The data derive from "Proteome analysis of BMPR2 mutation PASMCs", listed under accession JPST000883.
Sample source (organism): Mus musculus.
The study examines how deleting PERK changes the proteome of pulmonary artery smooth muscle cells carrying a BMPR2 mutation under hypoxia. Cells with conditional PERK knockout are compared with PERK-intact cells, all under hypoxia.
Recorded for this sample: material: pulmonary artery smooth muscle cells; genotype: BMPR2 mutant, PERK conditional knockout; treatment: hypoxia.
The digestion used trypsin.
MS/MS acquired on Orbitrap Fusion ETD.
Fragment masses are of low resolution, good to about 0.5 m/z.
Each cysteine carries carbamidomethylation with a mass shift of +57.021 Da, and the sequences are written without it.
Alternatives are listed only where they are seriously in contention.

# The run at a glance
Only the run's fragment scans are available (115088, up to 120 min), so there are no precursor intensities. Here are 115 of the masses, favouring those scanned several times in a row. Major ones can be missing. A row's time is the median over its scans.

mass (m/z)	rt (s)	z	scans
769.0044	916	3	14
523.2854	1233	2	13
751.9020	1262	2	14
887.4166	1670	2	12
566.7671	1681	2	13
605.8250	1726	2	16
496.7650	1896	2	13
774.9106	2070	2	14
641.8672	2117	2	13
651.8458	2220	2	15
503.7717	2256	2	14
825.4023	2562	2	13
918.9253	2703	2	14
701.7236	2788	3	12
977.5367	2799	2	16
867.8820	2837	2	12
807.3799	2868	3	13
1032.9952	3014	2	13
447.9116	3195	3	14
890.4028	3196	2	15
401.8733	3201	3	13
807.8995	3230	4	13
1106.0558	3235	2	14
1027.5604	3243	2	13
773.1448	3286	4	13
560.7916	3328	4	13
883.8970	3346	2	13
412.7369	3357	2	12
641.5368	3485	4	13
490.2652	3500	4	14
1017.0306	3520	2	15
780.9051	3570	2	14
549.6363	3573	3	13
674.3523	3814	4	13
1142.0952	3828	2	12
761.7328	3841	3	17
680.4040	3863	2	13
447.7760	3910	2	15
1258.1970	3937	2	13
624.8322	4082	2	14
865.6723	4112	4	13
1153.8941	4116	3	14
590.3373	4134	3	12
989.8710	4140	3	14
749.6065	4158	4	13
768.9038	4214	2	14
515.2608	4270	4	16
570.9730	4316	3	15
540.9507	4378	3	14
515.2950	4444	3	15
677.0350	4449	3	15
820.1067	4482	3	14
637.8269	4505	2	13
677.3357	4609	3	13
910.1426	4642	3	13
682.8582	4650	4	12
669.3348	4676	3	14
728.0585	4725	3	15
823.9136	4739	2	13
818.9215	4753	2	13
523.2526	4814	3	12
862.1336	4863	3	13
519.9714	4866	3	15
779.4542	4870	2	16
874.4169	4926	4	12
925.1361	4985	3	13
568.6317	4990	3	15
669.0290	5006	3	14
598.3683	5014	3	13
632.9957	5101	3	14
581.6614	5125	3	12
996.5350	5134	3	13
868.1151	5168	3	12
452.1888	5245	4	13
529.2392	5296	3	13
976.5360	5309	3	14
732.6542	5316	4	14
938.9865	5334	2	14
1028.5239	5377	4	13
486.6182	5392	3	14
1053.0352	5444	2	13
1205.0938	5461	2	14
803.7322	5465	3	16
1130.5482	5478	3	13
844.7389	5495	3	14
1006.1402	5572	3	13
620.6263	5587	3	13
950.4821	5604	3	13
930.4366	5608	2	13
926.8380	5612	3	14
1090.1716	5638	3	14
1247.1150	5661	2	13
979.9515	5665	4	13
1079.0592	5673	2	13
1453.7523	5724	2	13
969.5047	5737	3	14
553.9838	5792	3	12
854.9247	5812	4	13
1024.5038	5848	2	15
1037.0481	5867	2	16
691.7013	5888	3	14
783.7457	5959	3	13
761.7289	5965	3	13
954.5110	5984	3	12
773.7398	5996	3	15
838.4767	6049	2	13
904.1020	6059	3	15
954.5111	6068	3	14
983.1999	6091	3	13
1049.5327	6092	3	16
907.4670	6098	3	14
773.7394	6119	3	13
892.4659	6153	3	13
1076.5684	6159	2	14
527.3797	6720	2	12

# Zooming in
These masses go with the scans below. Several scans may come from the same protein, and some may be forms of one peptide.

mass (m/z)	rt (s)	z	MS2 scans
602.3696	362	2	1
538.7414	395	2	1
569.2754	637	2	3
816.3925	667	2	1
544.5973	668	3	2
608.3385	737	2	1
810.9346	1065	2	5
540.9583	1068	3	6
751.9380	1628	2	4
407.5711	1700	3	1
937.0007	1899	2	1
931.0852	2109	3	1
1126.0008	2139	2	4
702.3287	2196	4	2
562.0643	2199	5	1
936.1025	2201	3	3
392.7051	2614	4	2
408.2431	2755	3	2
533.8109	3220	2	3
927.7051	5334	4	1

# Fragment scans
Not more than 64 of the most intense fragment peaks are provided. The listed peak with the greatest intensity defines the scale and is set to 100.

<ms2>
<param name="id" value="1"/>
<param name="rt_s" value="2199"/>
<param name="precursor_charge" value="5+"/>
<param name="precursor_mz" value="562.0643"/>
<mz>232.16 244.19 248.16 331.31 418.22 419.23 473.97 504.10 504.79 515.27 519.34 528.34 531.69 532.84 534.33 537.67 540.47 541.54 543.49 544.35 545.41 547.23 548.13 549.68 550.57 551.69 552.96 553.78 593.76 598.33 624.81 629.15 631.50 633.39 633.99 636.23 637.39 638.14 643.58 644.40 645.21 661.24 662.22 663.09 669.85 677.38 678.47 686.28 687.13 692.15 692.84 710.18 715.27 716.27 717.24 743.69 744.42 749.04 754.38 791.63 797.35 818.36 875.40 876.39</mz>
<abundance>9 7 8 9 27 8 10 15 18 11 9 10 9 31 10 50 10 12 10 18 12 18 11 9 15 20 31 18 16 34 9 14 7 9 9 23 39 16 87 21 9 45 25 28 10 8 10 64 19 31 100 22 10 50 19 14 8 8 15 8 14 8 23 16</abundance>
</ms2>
Sequences that fit:
  EAVQKFTGHGAEDSRADQFANEWGR (probable)
From: Serum amyloid A-3 protein (Saa3, P04918)
Peak identities:
y2: 232.16
y5 2+: 331.31
y3: 418.22
y3 iso1: 419.23
b10 2+ or a5: 528.34
y4: 547.23
y5: 661.24
y5 iso1: 662.22
b13 2+ or b6-NH3: 686.28
y6-NH3: 715.27
b20 3+: 716.27

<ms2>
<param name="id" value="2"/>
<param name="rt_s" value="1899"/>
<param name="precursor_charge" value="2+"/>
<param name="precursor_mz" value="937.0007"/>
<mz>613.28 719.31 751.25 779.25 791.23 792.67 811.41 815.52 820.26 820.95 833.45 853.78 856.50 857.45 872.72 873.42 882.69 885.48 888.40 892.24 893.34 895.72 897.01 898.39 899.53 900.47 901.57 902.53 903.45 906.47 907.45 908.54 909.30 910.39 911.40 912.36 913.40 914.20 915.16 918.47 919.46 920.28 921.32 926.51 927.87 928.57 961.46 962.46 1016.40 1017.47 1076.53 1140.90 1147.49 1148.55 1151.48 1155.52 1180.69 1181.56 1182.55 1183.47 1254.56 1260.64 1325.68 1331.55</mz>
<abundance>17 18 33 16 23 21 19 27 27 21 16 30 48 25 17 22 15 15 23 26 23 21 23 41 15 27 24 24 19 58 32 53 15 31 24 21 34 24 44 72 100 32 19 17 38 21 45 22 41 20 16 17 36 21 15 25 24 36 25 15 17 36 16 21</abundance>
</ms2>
Sequences that fit:
  LEGELALADKDVAAKDSK (secure)
From: AHNAK nucleoprotein 2 (Ahnak2, A0A7N9VR94)
Peak identities:
b6: 613.28
b8-H2O: 779.25
y8: 833.45
precursor-H2O 2+: 927.87
y9: 961.46
y9 iso1: 962.46
y10: 1076.53
y11: 1147.49
y11 iso1: 1148.55
b11: 1155.52
b12: 1254.56
y12: 1260.64
b13: 1325.68
y13: 1331.55

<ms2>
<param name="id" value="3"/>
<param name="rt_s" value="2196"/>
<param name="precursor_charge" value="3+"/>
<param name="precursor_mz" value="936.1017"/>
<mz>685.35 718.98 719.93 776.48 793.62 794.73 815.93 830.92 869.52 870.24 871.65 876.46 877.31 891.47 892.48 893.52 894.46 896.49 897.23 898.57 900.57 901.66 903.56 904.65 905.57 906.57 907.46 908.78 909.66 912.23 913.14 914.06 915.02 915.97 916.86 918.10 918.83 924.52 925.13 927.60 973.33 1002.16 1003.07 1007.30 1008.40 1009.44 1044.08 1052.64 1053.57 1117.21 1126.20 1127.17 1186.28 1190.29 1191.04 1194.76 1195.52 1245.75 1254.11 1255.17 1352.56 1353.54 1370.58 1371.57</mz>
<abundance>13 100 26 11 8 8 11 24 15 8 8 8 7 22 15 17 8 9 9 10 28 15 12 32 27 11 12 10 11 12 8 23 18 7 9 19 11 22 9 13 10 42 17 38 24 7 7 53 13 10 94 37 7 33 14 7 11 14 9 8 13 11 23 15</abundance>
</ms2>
Sequences that fit:
  EAVQKFTGHGAEDSRADQFANEWGR (secure)
From: Serum amyloid A-3 protein (Saa3, P04918)
Peak identities:
y12 2+: 718.98
y13 2+: 776.48
y15 2+: 876.46
b17 2+: 900.57
y16 2+: 904.65
y17 2+: 973.33
y18 2+: 1002.16
y8: 1007.30
y8 iso1: 1008.40
y19 2+: 1052.64
y20 2+: 1126.20
y21 2+: 1190.29
b22 2+: 1194.76
y22 2+: 1254.11
b13: 1370.58
b13 iso1: 1371.57

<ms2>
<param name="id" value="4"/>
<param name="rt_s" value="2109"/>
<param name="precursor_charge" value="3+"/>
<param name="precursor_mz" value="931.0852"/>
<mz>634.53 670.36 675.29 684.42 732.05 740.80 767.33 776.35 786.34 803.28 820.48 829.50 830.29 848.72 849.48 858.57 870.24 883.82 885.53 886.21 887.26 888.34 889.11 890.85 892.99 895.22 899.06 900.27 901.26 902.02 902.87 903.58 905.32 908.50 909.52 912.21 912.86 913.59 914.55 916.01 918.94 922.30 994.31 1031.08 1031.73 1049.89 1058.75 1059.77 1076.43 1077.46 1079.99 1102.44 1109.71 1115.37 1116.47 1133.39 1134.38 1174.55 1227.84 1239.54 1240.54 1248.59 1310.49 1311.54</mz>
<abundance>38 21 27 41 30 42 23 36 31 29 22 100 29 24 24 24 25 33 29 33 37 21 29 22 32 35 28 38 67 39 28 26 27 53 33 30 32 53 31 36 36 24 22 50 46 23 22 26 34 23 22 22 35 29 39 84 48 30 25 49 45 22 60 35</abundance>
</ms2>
Sequences that fit:
  ETETQDRGSEPHLAYCLQQEGDRA via the M+1 peak (probable)
From: Sphingomyelin phosphodiesterase 2 (Smpd2, O70572)
Peak identities:
y6: 675.29
b12 2+: 684.42
b13 2+: 740.80
b14-H2O 2+: 767.33
b14 2+: 776.35
y7: 803.28
y14-H2O 2+: 820.48
y14 2+: 829.50
b17 2+: 994.31
b18 2+: 1058.75
y9: 1076.43
y9 iso1: 1077.46
b10-H2O: 1115.37
b10: 1133.39
b10 iso1: 1134.38
y10: 1239.54
y10 iso1: 1240.54
y11: 1310.49
y11 iso1: 1311.54

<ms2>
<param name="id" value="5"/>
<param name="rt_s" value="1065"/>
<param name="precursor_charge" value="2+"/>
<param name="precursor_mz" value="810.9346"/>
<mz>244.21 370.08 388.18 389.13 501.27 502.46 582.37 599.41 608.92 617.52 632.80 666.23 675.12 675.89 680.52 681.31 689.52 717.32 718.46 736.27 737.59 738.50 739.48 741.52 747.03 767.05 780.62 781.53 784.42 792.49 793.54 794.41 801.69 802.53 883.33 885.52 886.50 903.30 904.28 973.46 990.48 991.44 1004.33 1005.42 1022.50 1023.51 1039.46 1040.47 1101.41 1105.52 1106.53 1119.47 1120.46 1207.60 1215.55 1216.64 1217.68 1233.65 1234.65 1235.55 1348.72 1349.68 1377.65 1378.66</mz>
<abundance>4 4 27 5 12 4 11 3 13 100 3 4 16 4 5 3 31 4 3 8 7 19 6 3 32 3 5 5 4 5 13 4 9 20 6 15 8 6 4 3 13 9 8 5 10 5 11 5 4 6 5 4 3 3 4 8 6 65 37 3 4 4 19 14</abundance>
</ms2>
Sequences that fit:
  SGKDPNHFRPAGLPK (secure)
From: Serum amyloid A-3 protein (Saa3, P04918)
Peak identities:
y2: 244.21
b4-H2O: 370.08
b4: 388.18
b4 iso1: 389.13
y6: 582.37
y11 2+: 617.52
y12 2+: 675.12
b13 2+: 689.52
b7: 736.27
y7: 738.50
y7 iso1: 739.48
precursor-H2O 2+: 801.69
b8: 883.33
y8: 885.52
y8 iso1: 886.50
y9 or b9-NH3: 1022.50
b9: 1039.46
b9 iso1: 1040.47
b10-NH3: 1119.47
b11: 1207.60
y11-NH3: 1216.64
y11-NH3 iso1: 1217.68
y11: 1233.65
y11 iso1: 1234.65
y12: 1348.72
a13: 1349.68
b13: 1377.65
b13 iso1: 1378.66

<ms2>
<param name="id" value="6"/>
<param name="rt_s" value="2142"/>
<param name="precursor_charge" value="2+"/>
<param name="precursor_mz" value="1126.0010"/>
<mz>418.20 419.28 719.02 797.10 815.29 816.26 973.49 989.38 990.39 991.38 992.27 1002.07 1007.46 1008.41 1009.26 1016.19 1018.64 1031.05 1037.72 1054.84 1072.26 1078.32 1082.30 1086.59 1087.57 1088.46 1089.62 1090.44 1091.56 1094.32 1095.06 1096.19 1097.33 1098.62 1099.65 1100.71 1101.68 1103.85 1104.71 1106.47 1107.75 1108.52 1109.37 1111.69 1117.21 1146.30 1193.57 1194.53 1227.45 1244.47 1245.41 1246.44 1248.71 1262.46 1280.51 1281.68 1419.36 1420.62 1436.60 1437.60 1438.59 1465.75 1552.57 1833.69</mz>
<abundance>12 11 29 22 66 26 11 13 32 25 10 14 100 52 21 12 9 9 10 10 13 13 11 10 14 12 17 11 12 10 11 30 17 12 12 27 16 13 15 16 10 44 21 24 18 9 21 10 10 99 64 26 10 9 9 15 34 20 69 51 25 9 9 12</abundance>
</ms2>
Compared with scan 3, this peptide measures about 555.30 Da lighter. Shared peaks include scan 3's y8, y12 2+, y17 2+ and y18 2+. Moved by the same mass: scan 3's b13 to 815.29 (b8 here).
Sequences that fit:
  FTGHGAEDSRADQFANEWGR (probable)
From: Serum amyloid A-3 protein (Saa3, P04918)
Peak identities:
y3: 418.20
y12 2+: 719.02
b8: 815.29
b8 iso1: 816.26
y17 2+: 973.49
y8-H2O: 989.38
y8-NH3: 990.39
y8-NH3 iso1: 991.38
y18 2+: 1002.07
y8: 1007.46
y8 iso1: 1008.41
precursor-H2O 2+: 1117.21
y10: 1193.57
y10 iso1: 1194.53
b12-NH3: 1227.45
b12: 1244.47
b12 iso1: 1245.41
y12: 1436.60
y12 iso1: 1437.60
b17: 1833.69

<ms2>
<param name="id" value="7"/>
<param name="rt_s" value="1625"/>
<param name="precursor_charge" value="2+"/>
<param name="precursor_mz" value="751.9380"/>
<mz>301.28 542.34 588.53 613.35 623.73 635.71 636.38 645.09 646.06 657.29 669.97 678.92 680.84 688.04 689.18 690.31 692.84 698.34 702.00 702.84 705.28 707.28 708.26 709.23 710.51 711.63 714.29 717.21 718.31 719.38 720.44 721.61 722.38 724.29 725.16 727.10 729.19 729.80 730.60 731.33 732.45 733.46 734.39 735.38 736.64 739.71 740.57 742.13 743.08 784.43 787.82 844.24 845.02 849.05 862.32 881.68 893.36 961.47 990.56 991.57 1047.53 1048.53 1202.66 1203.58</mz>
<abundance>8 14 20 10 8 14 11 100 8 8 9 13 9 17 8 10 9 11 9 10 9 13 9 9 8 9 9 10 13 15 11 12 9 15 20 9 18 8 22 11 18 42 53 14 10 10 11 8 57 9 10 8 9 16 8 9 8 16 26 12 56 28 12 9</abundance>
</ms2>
Sequences that fit:
  VDLKGPHVDLKGPK (secure)
From: AHNAK nucleoprotein 2 (Ahnak2, A0A7N9VR94)
Peak identities:
y3: 301.28
y5: 542.34
y11 2+: 588.53
y12 2+: 645.09
y6: 657.29
precursor-H2O 2+: 743.08
y8: 893.36
b9: 961.47
y9: 990.56
y9 iso1: 991.57
y10: 1047.53
y10 iso1: 1048.53
b11: 1202.66
b11 iso1: 1203.58

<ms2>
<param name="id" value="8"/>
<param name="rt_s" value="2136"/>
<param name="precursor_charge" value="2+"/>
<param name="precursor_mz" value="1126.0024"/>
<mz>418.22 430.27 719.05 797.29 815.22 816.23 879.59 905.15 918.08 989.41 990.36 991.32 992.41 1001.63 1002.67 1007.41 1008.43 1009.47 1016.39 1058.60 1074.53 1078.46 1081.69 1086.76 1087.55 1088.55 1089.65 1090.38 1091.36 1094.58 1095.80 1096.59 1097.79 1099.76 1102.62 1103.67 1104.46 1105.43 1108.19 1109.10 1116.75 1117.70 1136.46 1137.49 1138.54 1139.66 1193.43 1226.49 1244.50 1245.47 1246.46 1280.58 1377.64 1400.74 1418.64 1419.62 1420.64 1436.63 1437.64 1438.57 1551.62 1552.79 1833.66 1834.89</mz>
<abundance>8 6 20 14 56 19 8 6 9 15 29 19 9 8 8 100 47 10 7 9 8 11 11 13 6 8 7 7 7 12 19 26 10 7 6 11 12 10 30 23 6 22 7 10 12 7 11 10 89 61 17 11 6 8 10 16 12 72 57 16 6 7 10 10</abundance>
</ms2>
The same precursor as scan 6 and at about the same time. Shared peaks include scan 6's b8, b12, b17, y3, y8, y10, y12 and y12 2+.
Sequences that fit:
  FTGHGAEDSRADQFANEWGR (probable)
From: Serum amyloid A-3 protein (Saa3, P04918)
Peak identities:
y3: 418.22
y12 2+: 719.05
b8-H2O: 797.29
b8: 815.22
b8 iso1: 816.23
y7: 879.59
y16 2+: 905.15
y8-H2O: 989.41
y8-NH3: 990.36
y8-NH3 iso1: 991.32
y8: 1007.41
y8 iso1: 1008.43
b10: 1058.60
y9-H2O: 1104.46
y9-H2O iso1: 1105.43
y10: 1193.43
b12-H2O: 1226.49
b12: 1244.50
b12 iso1: 1245.47
y12-H2O: 1418.64
y12-NH3: 1419.62
y12-NH3 iso1: 1420.64
y12: 1436.63
y12 iso1: 1437.64
y13: 1551.62
y13 iso1: 1552.79
b17: 1833.66

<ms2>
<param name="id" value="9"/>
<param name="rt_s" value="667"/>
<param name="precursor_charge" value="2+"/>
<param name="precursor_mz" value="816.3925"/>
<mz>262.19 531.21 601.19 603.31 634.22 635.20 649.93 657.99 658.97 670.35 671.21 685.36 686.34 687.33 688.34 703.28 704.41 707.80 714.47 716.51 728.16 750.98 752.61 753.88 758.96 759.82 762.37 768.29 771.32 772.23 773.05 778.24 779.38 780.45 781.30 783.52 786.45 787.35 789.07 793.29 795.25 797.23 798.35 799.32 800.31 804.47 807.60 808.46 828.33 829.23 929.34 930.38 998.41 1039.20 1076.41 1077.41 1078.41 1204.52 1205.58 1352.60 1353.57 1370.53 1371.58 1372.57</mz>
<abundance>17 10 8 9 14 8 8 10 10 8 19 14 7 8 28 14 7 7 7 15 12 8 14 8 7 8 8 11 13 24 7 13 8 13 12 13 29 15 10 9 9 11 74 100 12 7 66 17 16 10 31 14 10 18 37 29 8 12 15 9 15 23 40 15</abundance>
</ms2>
Sequences that fit:
  EAVQKFTGHGAEDSR (secure)
From: Serum amyloid A-3 protein (Saa3, P04918)
Peak identities:
y2: 262.19
y6: 634.22
b6-H2O: 685.36
b6: 703.28
b6 iso1: 704.41
y13 2+: 716.51
y7: 771.32
b7-H2O: 786.45
b7: 804.47
precursor-H2O 2+: 807.60
y8: 828.33
y8 iso1: 829.23
y9: 929.34
y9 iso1: 930.38
b9: 998.41
y10: 1076.41
y10 iso1: 1077.41
y11: 1204.52
b13-H2O: 1352.60
b13-NH3: 1353.57
b13: 1370.53

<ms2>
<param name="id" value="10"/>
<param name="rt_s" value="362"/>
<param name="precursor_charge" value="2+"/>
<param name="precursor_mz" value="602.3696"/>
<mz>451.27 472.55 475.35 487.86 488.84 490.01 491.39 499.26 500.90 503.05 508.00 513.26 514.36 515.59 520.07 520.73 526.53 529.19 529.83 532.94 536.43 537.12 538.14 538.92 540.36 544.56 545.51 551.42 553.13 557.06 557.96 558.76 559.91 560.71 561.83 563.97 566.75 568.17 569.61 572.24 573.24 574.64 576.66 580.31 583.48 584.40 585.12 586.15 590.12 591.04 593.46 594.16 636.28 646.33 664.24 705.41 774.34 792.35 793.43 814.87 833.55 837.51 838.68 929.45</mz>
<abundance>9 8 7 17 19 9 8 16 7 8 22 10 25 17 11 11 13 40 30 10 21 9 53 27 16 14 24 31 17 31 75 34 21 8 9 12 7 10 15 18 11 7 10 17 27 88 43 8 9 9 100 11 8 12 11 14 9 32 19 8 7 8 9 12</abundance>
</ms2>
Sequences that fit:
  AVLKGVHSHKK (probable)
  KAVLKGVHSHK (outside chance)
More than one sequence is compatible with the scan.
From: Large ribosomal subunit protein uL23 (Rpl23a, P62751)
Peak identities under the best match:
b5-H2O: 451.27
y4: 499.26
y10 2+: 566.75
precursor-H2O 2+: 593.46
y5: 636.28
b7: 705.41
y7: 792.35
y7 iso1: 793.43
b9: 929.45

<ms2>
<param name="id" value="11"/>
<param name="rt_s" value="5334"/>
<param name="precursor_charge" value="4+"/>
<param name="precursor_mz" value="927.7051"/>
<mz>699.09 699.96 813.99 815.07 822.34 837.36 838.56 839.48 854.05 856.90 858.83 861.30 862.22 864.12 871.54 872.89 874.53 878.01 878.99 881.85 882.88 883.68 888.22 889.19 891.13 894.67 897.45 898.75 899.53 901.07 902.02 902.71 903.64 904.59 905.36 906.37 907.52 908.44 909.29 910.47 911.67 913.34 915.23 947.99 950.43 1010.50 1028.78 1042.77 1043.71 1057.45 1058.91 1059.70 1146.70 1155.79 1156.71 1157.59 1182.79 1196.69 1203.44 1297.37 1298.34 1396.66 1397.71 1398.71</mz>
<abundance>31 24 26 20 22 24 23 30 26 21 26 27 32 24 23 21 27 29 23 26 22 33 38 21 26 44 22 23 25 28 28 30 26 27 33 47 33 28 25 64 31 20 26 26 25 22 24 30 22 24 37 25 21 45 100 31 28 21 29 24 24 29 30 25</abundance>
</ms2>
Sequences that fit:
  GGGGGFTAPVGGPDGIVPMPMPMPMPSPNAPFAYPLPK via the M+1 peak (outside chance)
From: IST1 homolog (Ist1, Q9CX00), if the peptide is right
Peak identities:
b12-H2O: 897.45
y11-H2O or y22-H2O 2+: 1196.69
b17 or y26 2+: 1396.66

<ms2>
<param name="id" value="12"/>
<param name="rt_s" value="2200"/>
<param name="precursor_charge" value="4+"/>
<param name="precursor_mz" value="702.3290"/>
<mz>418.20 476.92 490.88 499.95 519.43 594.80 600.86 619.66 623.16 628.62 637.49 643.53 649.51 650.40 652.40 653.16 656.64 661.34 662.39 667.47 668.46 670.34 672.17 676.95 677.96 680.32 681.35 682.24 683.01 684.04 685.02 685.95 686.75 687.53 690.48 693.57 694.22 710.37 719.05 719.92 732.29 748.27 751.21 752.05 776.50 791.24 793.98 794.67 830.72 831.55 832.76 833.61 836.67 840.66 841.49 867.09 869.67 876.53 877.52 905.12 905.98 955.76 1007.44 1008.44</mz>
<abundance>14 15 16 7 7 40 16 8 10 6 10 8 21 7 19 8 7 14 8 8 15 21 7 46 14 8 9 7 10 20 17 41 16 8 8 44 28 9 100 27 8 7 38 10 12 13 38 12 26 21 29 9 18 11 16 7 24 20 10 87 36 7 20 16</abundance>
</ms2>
Same neutral mass as scan 3, in a different charge state and at about the same time. The peaks in common include scan 3's y8, y12 2+, y15 2+ and y16 2+.
Sequences that fit:
  EAVQKFTGHGAEDSRADQFANEWGR (secure)
From: Serum amyloid A-3 protein (Saa3, P04918)
Peak identities:
y3: 418.20
b9 2+: 499.95
b12 2+: 628.62
y5: 661.34
y5 iso1: 662.39
b13-H2O 2+: 676.95
b13 2+: 685.95
y12 2+: 719.05
y6: 732.29
y20 3+: 751.21
y21 3+: 793.98
y15 2+: 876.53
y16 2+: 905.12
y8: 1007.44
y8 iso1: 1008.44

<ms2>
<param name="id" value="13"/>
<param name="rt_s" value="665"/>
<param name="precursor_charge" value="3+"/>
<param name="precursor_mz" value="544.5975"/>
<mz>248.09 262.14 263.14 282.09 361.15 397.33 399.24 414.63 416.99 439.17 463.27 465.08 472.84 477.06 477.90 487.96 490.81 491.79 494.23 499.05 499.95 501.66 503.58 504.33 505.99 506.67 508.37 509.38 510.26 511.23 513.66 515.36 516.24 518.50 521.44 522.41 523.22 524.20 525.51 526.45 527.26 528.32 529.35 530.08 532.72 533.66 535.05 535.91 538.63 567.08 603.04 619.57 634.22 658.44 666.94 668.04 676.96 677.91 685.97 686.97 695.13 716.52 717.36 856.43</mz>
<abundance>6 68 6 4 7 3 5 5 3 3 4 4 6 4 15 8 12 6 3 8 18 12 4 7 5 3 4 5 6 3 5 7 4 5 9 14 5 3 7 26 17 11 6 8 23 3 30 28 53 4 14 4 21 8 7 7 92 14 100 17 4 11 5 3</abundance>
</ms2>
Same neutral mass as scan 9, at another charge and at about the same time. Recurring here: that scan's y2, y6 and y13 2+.
Sequences that fit:
  EAVQKFTGHGAEDSR (secure)
From: Serum amyloid A-3 protein (Saa3, P04918)
Peak identities:
y2: 262.14
b9-H2O 2+: 490.81
b9 2+: 499.95
y14 3+: 501.66
y11 2+: 603.04
y6: 634.22
y12 2+: 666.94
b13-H2O 2+: 676.96
b13 2+: 685.97
y13 2+: 716.52

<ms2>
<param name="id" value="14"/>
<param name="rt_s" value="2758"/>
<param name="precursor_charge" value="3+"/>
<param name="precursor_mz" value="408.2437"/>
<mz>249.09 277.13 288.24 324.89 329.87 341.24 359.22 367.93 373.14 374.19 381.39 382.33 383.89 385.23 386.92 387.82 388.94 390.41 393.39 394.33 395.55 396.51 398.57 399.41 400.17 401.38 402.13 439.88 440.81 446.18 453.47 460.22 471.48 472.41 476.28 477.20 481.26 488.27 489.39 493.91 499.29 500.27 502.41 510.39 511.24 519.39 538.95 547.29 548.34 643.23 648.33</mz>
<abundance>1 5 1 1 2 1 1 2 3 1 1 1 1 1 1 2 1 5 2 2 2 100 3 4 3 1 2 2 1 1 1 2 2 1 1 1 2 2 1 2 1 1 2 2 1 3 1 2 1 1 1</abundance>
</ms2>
Sequences that fit:
  RIAFSTSSLLK (probable)
From: Acyl-coenzyme A thioesterase 9, mitochondrial (Acot9, Q9R0X4) (or a close relative)
Peak identities:
b4: 488.27
y5: 547.29

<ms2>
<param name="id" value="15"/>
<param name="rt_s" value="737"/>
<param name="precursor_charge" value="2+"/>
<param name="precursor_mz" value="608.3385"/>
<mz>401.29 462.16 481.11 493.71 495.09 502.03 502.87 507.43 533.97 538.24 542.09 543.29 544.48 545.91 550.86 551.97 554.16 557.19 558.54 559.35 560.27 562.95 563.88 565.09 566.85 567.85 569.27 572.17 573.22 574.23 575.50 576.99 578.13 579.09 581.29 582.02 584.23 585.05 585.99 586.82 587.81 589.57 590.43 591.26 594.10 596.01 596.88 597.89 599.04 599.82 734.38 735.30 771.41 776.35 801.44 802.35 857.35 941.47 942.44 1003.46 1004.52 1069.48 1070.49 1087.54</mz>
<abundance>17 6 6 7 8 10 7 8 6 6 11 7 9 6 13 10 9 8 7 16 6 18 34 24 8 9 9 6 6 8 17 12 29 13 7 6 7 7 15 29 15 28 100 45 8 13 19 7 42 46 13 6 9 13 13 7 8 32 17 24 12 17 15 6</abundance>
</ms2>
Sequences that fit:
  VISDAREAVQK (secure)
From: Serum amyloid A-3 protein (Saa3, P04918)
Peak identities:
y7 2+: 401.29
y5: 574.23
precursor-H2O 2+: 599.04
b7: 771.41
y7: 801.44
y7 iso1: 802.35
b9: 941.47
b9 iso1: 942.44
y9: 1003.46
y9 iso1: 1004.52
b10: 1069.48
b10 iso1: 1070.49

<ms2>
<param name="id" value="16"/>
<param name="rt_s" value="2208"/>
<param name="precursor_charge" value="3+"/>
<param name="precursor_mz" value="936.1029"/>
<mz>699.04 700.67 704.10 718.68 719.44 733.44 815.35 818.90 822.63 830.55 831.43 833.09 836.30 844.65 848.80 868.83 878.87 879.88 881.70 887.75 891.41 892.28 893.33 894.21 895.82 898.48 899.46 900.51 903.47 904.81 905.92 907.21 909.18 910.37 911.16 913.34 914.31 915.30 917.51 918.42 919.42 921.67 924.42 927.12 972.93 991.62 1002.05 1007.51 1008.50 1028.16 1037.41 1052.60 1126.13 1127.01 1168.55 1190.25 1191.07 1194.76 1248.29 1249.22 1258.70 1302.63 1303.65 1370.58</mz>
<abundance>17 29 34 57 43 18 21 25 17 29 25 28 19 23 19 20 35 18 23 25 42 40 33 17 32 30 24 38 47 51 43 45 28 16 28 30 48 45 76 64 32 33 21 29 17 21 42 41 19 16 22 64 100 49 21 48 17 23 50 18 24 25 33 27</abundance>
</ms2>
The same neutral mass as scan 12, at another charge and at about the same time. Shared peaks include that scan's y8, y12 2+ and y16 2+.
Sequences that fit:
  EAVQKFTGHGAEDSRADQFANEWGR (probable)
From: Serum amyloid A-3 protein (Saa3, P04918)
Peak identities:
y12 2+: 718.68
b17 2+: 900.51
y16 2+: 904.81
y18 2+: 1002.05
y8: 1007.51
y8 iso1: 1008.50
y19 2+: 1052.60
y20 2+: 1126.13
y21 2+: 1190.25
y23 2+: 1303.65
b13: 1370.58

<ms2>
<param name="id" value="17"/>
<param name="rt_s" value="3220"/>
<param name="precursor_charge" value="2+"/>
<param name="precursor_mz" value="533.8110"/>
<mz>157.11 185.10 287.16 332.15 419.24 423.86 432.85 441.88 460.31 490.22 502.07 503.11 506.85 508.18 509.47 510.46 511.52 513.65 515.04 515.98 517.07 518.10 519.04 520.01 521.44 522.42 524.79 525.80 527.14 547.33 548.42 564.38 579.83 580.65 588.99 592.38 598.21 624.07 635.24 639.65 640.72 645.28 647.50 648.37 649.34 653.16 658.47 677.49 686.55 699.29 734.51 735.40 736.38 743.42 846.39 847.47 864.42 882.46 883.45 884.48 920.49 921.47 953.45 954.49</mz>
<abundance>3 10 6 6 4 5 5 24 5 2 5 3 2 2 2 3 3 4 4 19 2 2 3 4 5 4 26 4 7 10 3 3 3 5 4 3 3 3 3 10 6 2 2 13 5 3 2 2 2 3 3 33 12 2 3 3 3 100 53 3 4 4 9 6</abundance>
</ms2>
Sequences that fit:
  IAFSTSSLLK (secure)
From: Acyl-coenzyme A thioesterase 9, mitochondrial (Acot9, Q9R0X4) (or a close relative)
Peak identities:
a2: 157.11
b2: 185.10
b3: 332.15
b4: 419.24
y8 2+: 441.88
y4: 460.31
precursor-H2O 2+: 524.79
y5: 547.33
y5 iso1: 548.42
y6: 648.37
y6 iso1: 649.34
y7: 735.40
y7 iso1: 736.38
y8-H2O: 864.42
y8: 882.46
y8 iso1: 883.45
b9: 920.49
y9: 953.45
y9 iso1: 954.49

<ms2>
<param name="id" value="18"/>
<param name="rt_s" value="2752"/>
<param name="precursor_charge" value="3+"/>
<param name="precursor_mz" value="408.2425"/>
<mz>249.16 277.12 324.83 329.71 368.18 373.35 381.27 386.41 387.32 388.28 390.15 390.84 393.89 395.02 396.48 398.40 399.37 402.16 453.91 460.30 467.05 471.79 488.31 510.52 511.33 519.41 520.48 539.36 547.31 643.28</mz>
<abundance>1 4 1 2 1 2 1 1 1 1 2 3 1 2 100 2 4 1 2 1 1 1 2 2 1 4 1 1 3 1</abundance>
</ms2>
Sequences that fit:
  RIAFSTSSLLK (probable)
From: Acyl-coenzyme A thioesterase 9, mitochondrial (Acot9, Q9R0X4) (or a close relative)
Peak identities:
b6-H2O 2+: 329.71
y5: 547.31

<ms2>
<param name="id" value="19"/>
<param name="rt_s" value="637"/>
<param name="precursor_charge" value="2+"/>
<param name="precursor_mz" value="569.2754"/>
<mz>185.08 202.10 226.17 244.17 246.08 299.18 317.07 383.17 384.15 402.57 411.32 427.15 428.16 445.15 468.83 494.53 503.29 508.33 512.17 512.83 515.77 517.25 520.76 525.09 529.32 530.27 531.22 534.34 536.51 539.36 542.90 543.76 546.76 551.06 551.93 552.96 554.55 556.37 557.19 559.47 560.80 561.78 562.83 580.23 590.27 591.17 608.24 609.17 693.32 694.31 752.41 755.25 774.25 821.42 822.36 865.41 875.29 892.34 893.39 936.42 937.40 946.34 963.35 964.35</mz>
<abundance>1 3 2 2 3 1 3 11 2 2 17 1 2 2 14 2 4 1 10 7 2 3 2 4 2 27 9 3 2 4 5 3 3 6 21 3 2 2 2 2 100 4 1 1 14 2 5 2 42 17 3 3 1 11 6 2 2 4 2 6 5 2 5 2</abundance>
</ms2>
Sequences that fit:
  NSDKYFHAR (secure)
From: Serum amyloid A-3 protein (Saa3, P04918) (or a close relative)
Peak identities:
b2: 202.10
y2: 246.08
b3: 317.07
y3: 383.17
y3 iso1: 384.15
y6 2+: 411.32
b4-NH3: 428.16
b4: 445.15
y7 2+: 468.83
y8 2+: 512.17
y4: 530.27
y4 iso1: 531.22
b5-H2O: 590.27
b5: 608.24
b5 iso1: 609.17
y5: 693.32
y5 iso1: 694.31
b6: 755.25
y6: 821.42
y6 iso1: 822.36
b7: 892.34
b7 iso1: 893.39
y7: 936.42
b8: 963.35
b8 iso1: 964.35

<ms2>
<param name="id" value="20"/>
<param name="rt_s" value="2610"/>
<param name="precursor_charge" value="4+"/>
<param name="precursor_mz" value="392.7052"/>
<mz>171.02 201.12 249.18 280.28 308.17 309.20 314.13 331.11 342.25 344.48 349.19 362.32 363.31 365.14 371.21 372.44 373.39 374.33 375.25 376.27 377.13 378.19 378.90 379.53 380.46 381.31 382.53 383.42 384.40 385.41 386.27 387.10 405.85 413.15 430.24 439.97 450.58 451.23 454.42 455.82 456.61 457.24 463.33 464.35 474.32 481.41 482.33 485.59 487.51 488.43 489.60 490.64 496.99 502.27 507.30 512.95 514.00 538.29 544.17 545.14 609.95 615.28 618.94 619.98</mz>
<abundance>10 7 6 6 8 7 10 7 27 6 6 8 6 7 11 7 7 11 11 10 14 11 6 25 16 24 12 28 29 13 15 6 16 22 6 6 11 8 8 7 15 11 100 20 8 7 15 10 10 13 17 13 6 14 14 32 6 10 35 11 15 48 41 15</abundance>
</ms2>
Sequences that fit:
  AAAGGGAAAAAGRAYSFK (probable)
From: Ras-related protein Rab-21 (Rab21, P35282)
Peak identities:
y3: 381.31
b14 2+: 512.95
y4: 544.17
y4 iso1: 545.14
y5: 615.28

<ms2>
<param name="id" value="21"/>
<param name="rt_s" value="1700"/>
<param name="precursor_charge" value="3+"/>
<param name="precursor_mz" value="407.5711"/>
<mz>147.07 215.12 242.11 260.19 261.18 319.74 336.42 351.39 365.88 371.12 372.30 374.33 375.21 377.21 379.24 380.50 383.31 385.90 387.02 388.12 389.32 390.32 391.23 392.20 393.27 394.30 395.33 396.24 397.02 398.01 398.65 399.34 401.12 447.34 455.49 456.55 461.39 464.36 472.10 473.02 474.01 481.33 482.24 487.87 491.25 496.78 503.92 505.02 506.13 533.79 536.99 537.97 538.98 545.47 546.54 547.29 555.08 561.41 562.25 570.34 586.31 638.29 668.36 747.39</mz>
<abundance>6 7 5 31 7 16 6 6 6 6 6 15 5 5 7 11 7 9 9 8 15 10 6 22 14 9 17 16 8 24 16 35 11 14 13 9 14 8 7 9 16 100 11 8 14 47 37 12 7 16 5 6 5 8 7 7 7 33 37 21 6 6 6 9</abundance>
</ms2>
Against scan 7, the neutral mass is about 282.17 Da lighter. Shifted by that mass, divided by the ion's charge: scan 7's y5 to 260.19 (y2 here), y11 2+ to 447.34 (y8 2+ here), y12 2+ to 503.92 (y9 2+ here).
Sequences that fit:
  VDLKGPHVDLK (secure)
From: AHNAK nucleoprotein 2 (Ahnak2, A0A7N9VR94)
Peak identities:
y1: 147.07
b2: 215.12
y2: 260.19
b7 2+ or y7-H2O 2+: 374.33
y7 2+: 383.31
y8 2+: 447.34
b9 2+: 481.33
y9 2+: 503.92
b10 2+: 537.97
y10 2+: 561.41
b7: 747.39

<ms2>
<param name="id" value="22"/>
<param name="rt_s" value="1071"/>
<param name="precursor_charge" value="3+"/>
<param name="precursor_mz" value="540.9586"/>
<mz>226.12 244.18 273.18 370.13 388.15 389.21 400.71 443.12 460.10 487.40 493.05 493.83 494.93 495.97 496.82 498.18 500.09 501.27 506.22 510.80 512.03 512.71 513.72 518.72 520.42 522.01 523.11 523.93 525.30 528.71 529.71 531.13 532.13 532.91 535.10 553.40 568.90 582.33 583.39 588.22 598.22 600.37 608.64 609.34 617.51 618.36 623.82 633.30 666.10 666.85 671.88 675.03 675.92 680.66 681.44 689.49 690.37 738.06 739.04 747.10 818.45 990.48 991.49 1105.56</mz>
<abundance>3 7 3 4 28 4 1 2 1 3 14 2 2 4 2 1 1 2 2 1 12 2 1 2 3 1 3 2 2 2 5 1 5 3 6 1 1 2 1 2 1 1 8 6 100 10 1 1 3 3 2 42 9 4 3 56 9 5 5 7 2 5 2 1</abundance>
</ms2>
The same neutral mass as scan 5, in a different charge state and at about the same time. Recurring here: scan 5's b4, b13 2+, y2, y11 2+ and y12 2+.
Sequences that fit:
  SGKDPNHFRPAGLPK (secure)
From: Serum amyloid A-3 protein (Saa3, P04918)
Peak identities:
y2-H2O: 226.12
y2: 244.18
b3: 273.18
b4: 388.15
b4 iso1: 389.21
y13 3+: 493.05
y9 2+ or y14 3+: 512.03
b9 2+: 520.42
precursor-H2O 3+: 535.10
y11-H2O 2+ or y11-NH3 2+: 608.64
y11 2+: 617.51
y12 2+: 675.03
b13 2+: 689.49
b14 2+: 738.06
y13 2+: 739.04

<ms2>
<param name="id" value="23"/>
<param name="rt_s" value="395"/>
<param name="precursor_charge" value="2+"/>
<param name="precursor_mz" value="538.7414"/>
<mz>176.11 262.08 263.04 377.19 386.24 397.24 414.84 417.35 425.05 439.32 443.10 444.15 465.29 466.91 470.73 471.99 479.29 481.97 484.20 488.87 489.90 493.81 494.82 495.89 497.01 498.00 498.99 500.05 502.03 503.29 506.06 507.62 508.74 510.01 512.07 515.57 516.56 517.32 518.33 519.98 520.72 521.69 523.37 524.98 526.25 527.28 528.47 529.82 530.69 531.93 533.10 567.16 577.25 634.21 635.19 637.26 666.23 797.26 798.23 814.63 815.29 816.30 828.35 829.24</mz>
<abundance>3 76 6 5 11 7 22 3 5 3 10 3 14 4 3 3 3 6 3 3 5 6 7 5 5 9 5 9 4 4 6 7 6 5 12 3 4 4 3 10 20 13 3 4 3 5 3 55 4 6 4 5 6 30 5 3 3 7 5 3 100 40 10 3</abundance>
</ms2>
Compared with scan 9, this peptide measures about 555.30 Da lighter. Recurring here: that scan's y2, y6 and y8. Shifted by that mass: scan 9's b9 to 443.10 (b4 here), b13 to 815.29 (b8 here).
Sequences that fit:
  FTGHGAEDSR (secure)
From: Serum amyloid A-3 protein (Saa3, P04918)
Peak identities:
y2: 262.08
y3: 377.19
y7 2+: 386.24
y8 2+: 414.84
b4-H2O: 425.05
b4: 443.10
b4 iso1: 444.15
y9 2+: 465.29
b5: 500.05
y4: 506.06
precursor-H2O 2+: 529.82
y5: 577.25
y6: 634.21
y6 iso1: 635.19
b8-H2O: 797.26
b8: 815.29
b8 iso1: 816.30
y8: 828.35
y8 iso1: 829.24

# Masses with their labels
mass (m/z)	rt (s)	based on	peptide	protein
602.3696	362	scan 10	AVLKGVHSHKK	Rpl23a
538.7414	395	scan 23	FTGHGAEDSR	Saa3
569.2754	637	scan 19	NSDKYFHAR	Saa3 (or a close relative)
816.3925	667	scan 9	EAVQKFTGHGAEDSR	Saa3
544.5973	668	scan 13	EAVQKFTGHGAEDSR	Saa3
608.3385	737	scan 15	VISDAREAVQK	Saa3
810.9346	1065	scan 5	SGKDPNHFRPAGLPK	Saa3
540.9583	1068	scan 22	SGKDPNHFRPAGLPK	Saa3
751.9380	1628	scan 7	VDLKGPHVDLKGPK	Ahnak2
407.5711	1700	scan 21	VDLKGPHVDLK	Ahnak2
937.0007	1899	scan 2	LEGELALADKDVAAKDSK	Ahnak2
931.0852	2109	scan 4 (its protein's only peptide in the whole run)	ETETQDRGSEPHLAYCLQQEGDRA via the M+1 peak	Smpd2 (rests on one peptide)
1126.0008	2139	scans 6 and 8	FTGHGAEDSRADQFANEWGR	Saa3
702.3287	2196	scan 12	EAVQKFTGHGAEDSRADQFANEWGR	Saa3
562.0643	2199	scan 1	EAVQKFTGHGAEDSRADQFANEWGR	Saa3
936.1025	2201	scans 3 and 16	EAVQKFTGHGAEDSRADQFANEWGR	Saa3
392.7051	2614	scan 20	AAAGGGAAAAAGRAYSFK	Rab21
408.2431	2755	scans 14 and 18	RIAFSTSSLLK	Acot9 (or a close relative)
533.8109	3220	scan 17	IAFSTSSLLK	Acot9 (or a close relative)
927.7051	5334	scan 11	GGGGGFTAPVGGPDGIVPMPMPMPMPSPNAPFAYPLPK via the M+1 peak (only a guess)	Ist1, if the peptide is right

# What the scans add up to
- Scans 1, 3, 5, 6, 8, 9, 12, 13, 15, 16, 19, 22 and 23: 7 peptides of Serum amyloid A-3 protein (Saa3, P04918). These scans cover residues 49-57 and 75-120 of its 122 residues. 1 of the peptides could also come from a close relative.
- Scans 2, 7 and 21: 3 peptides of AHNAK nucleoprotein 2 (Ahnak2, A0A7N9VR94). These scans cover residues 603-616 and 649-666 of its 3501 residues.
- Scans 14, 17 and 18: 2 peptides of Acyl-coenzyme A thioesterase 9, mitochondrial (Acot9, Q9R0X4). These scans cover residues 240-250 of its 439 residues. Each could also come from a close relative.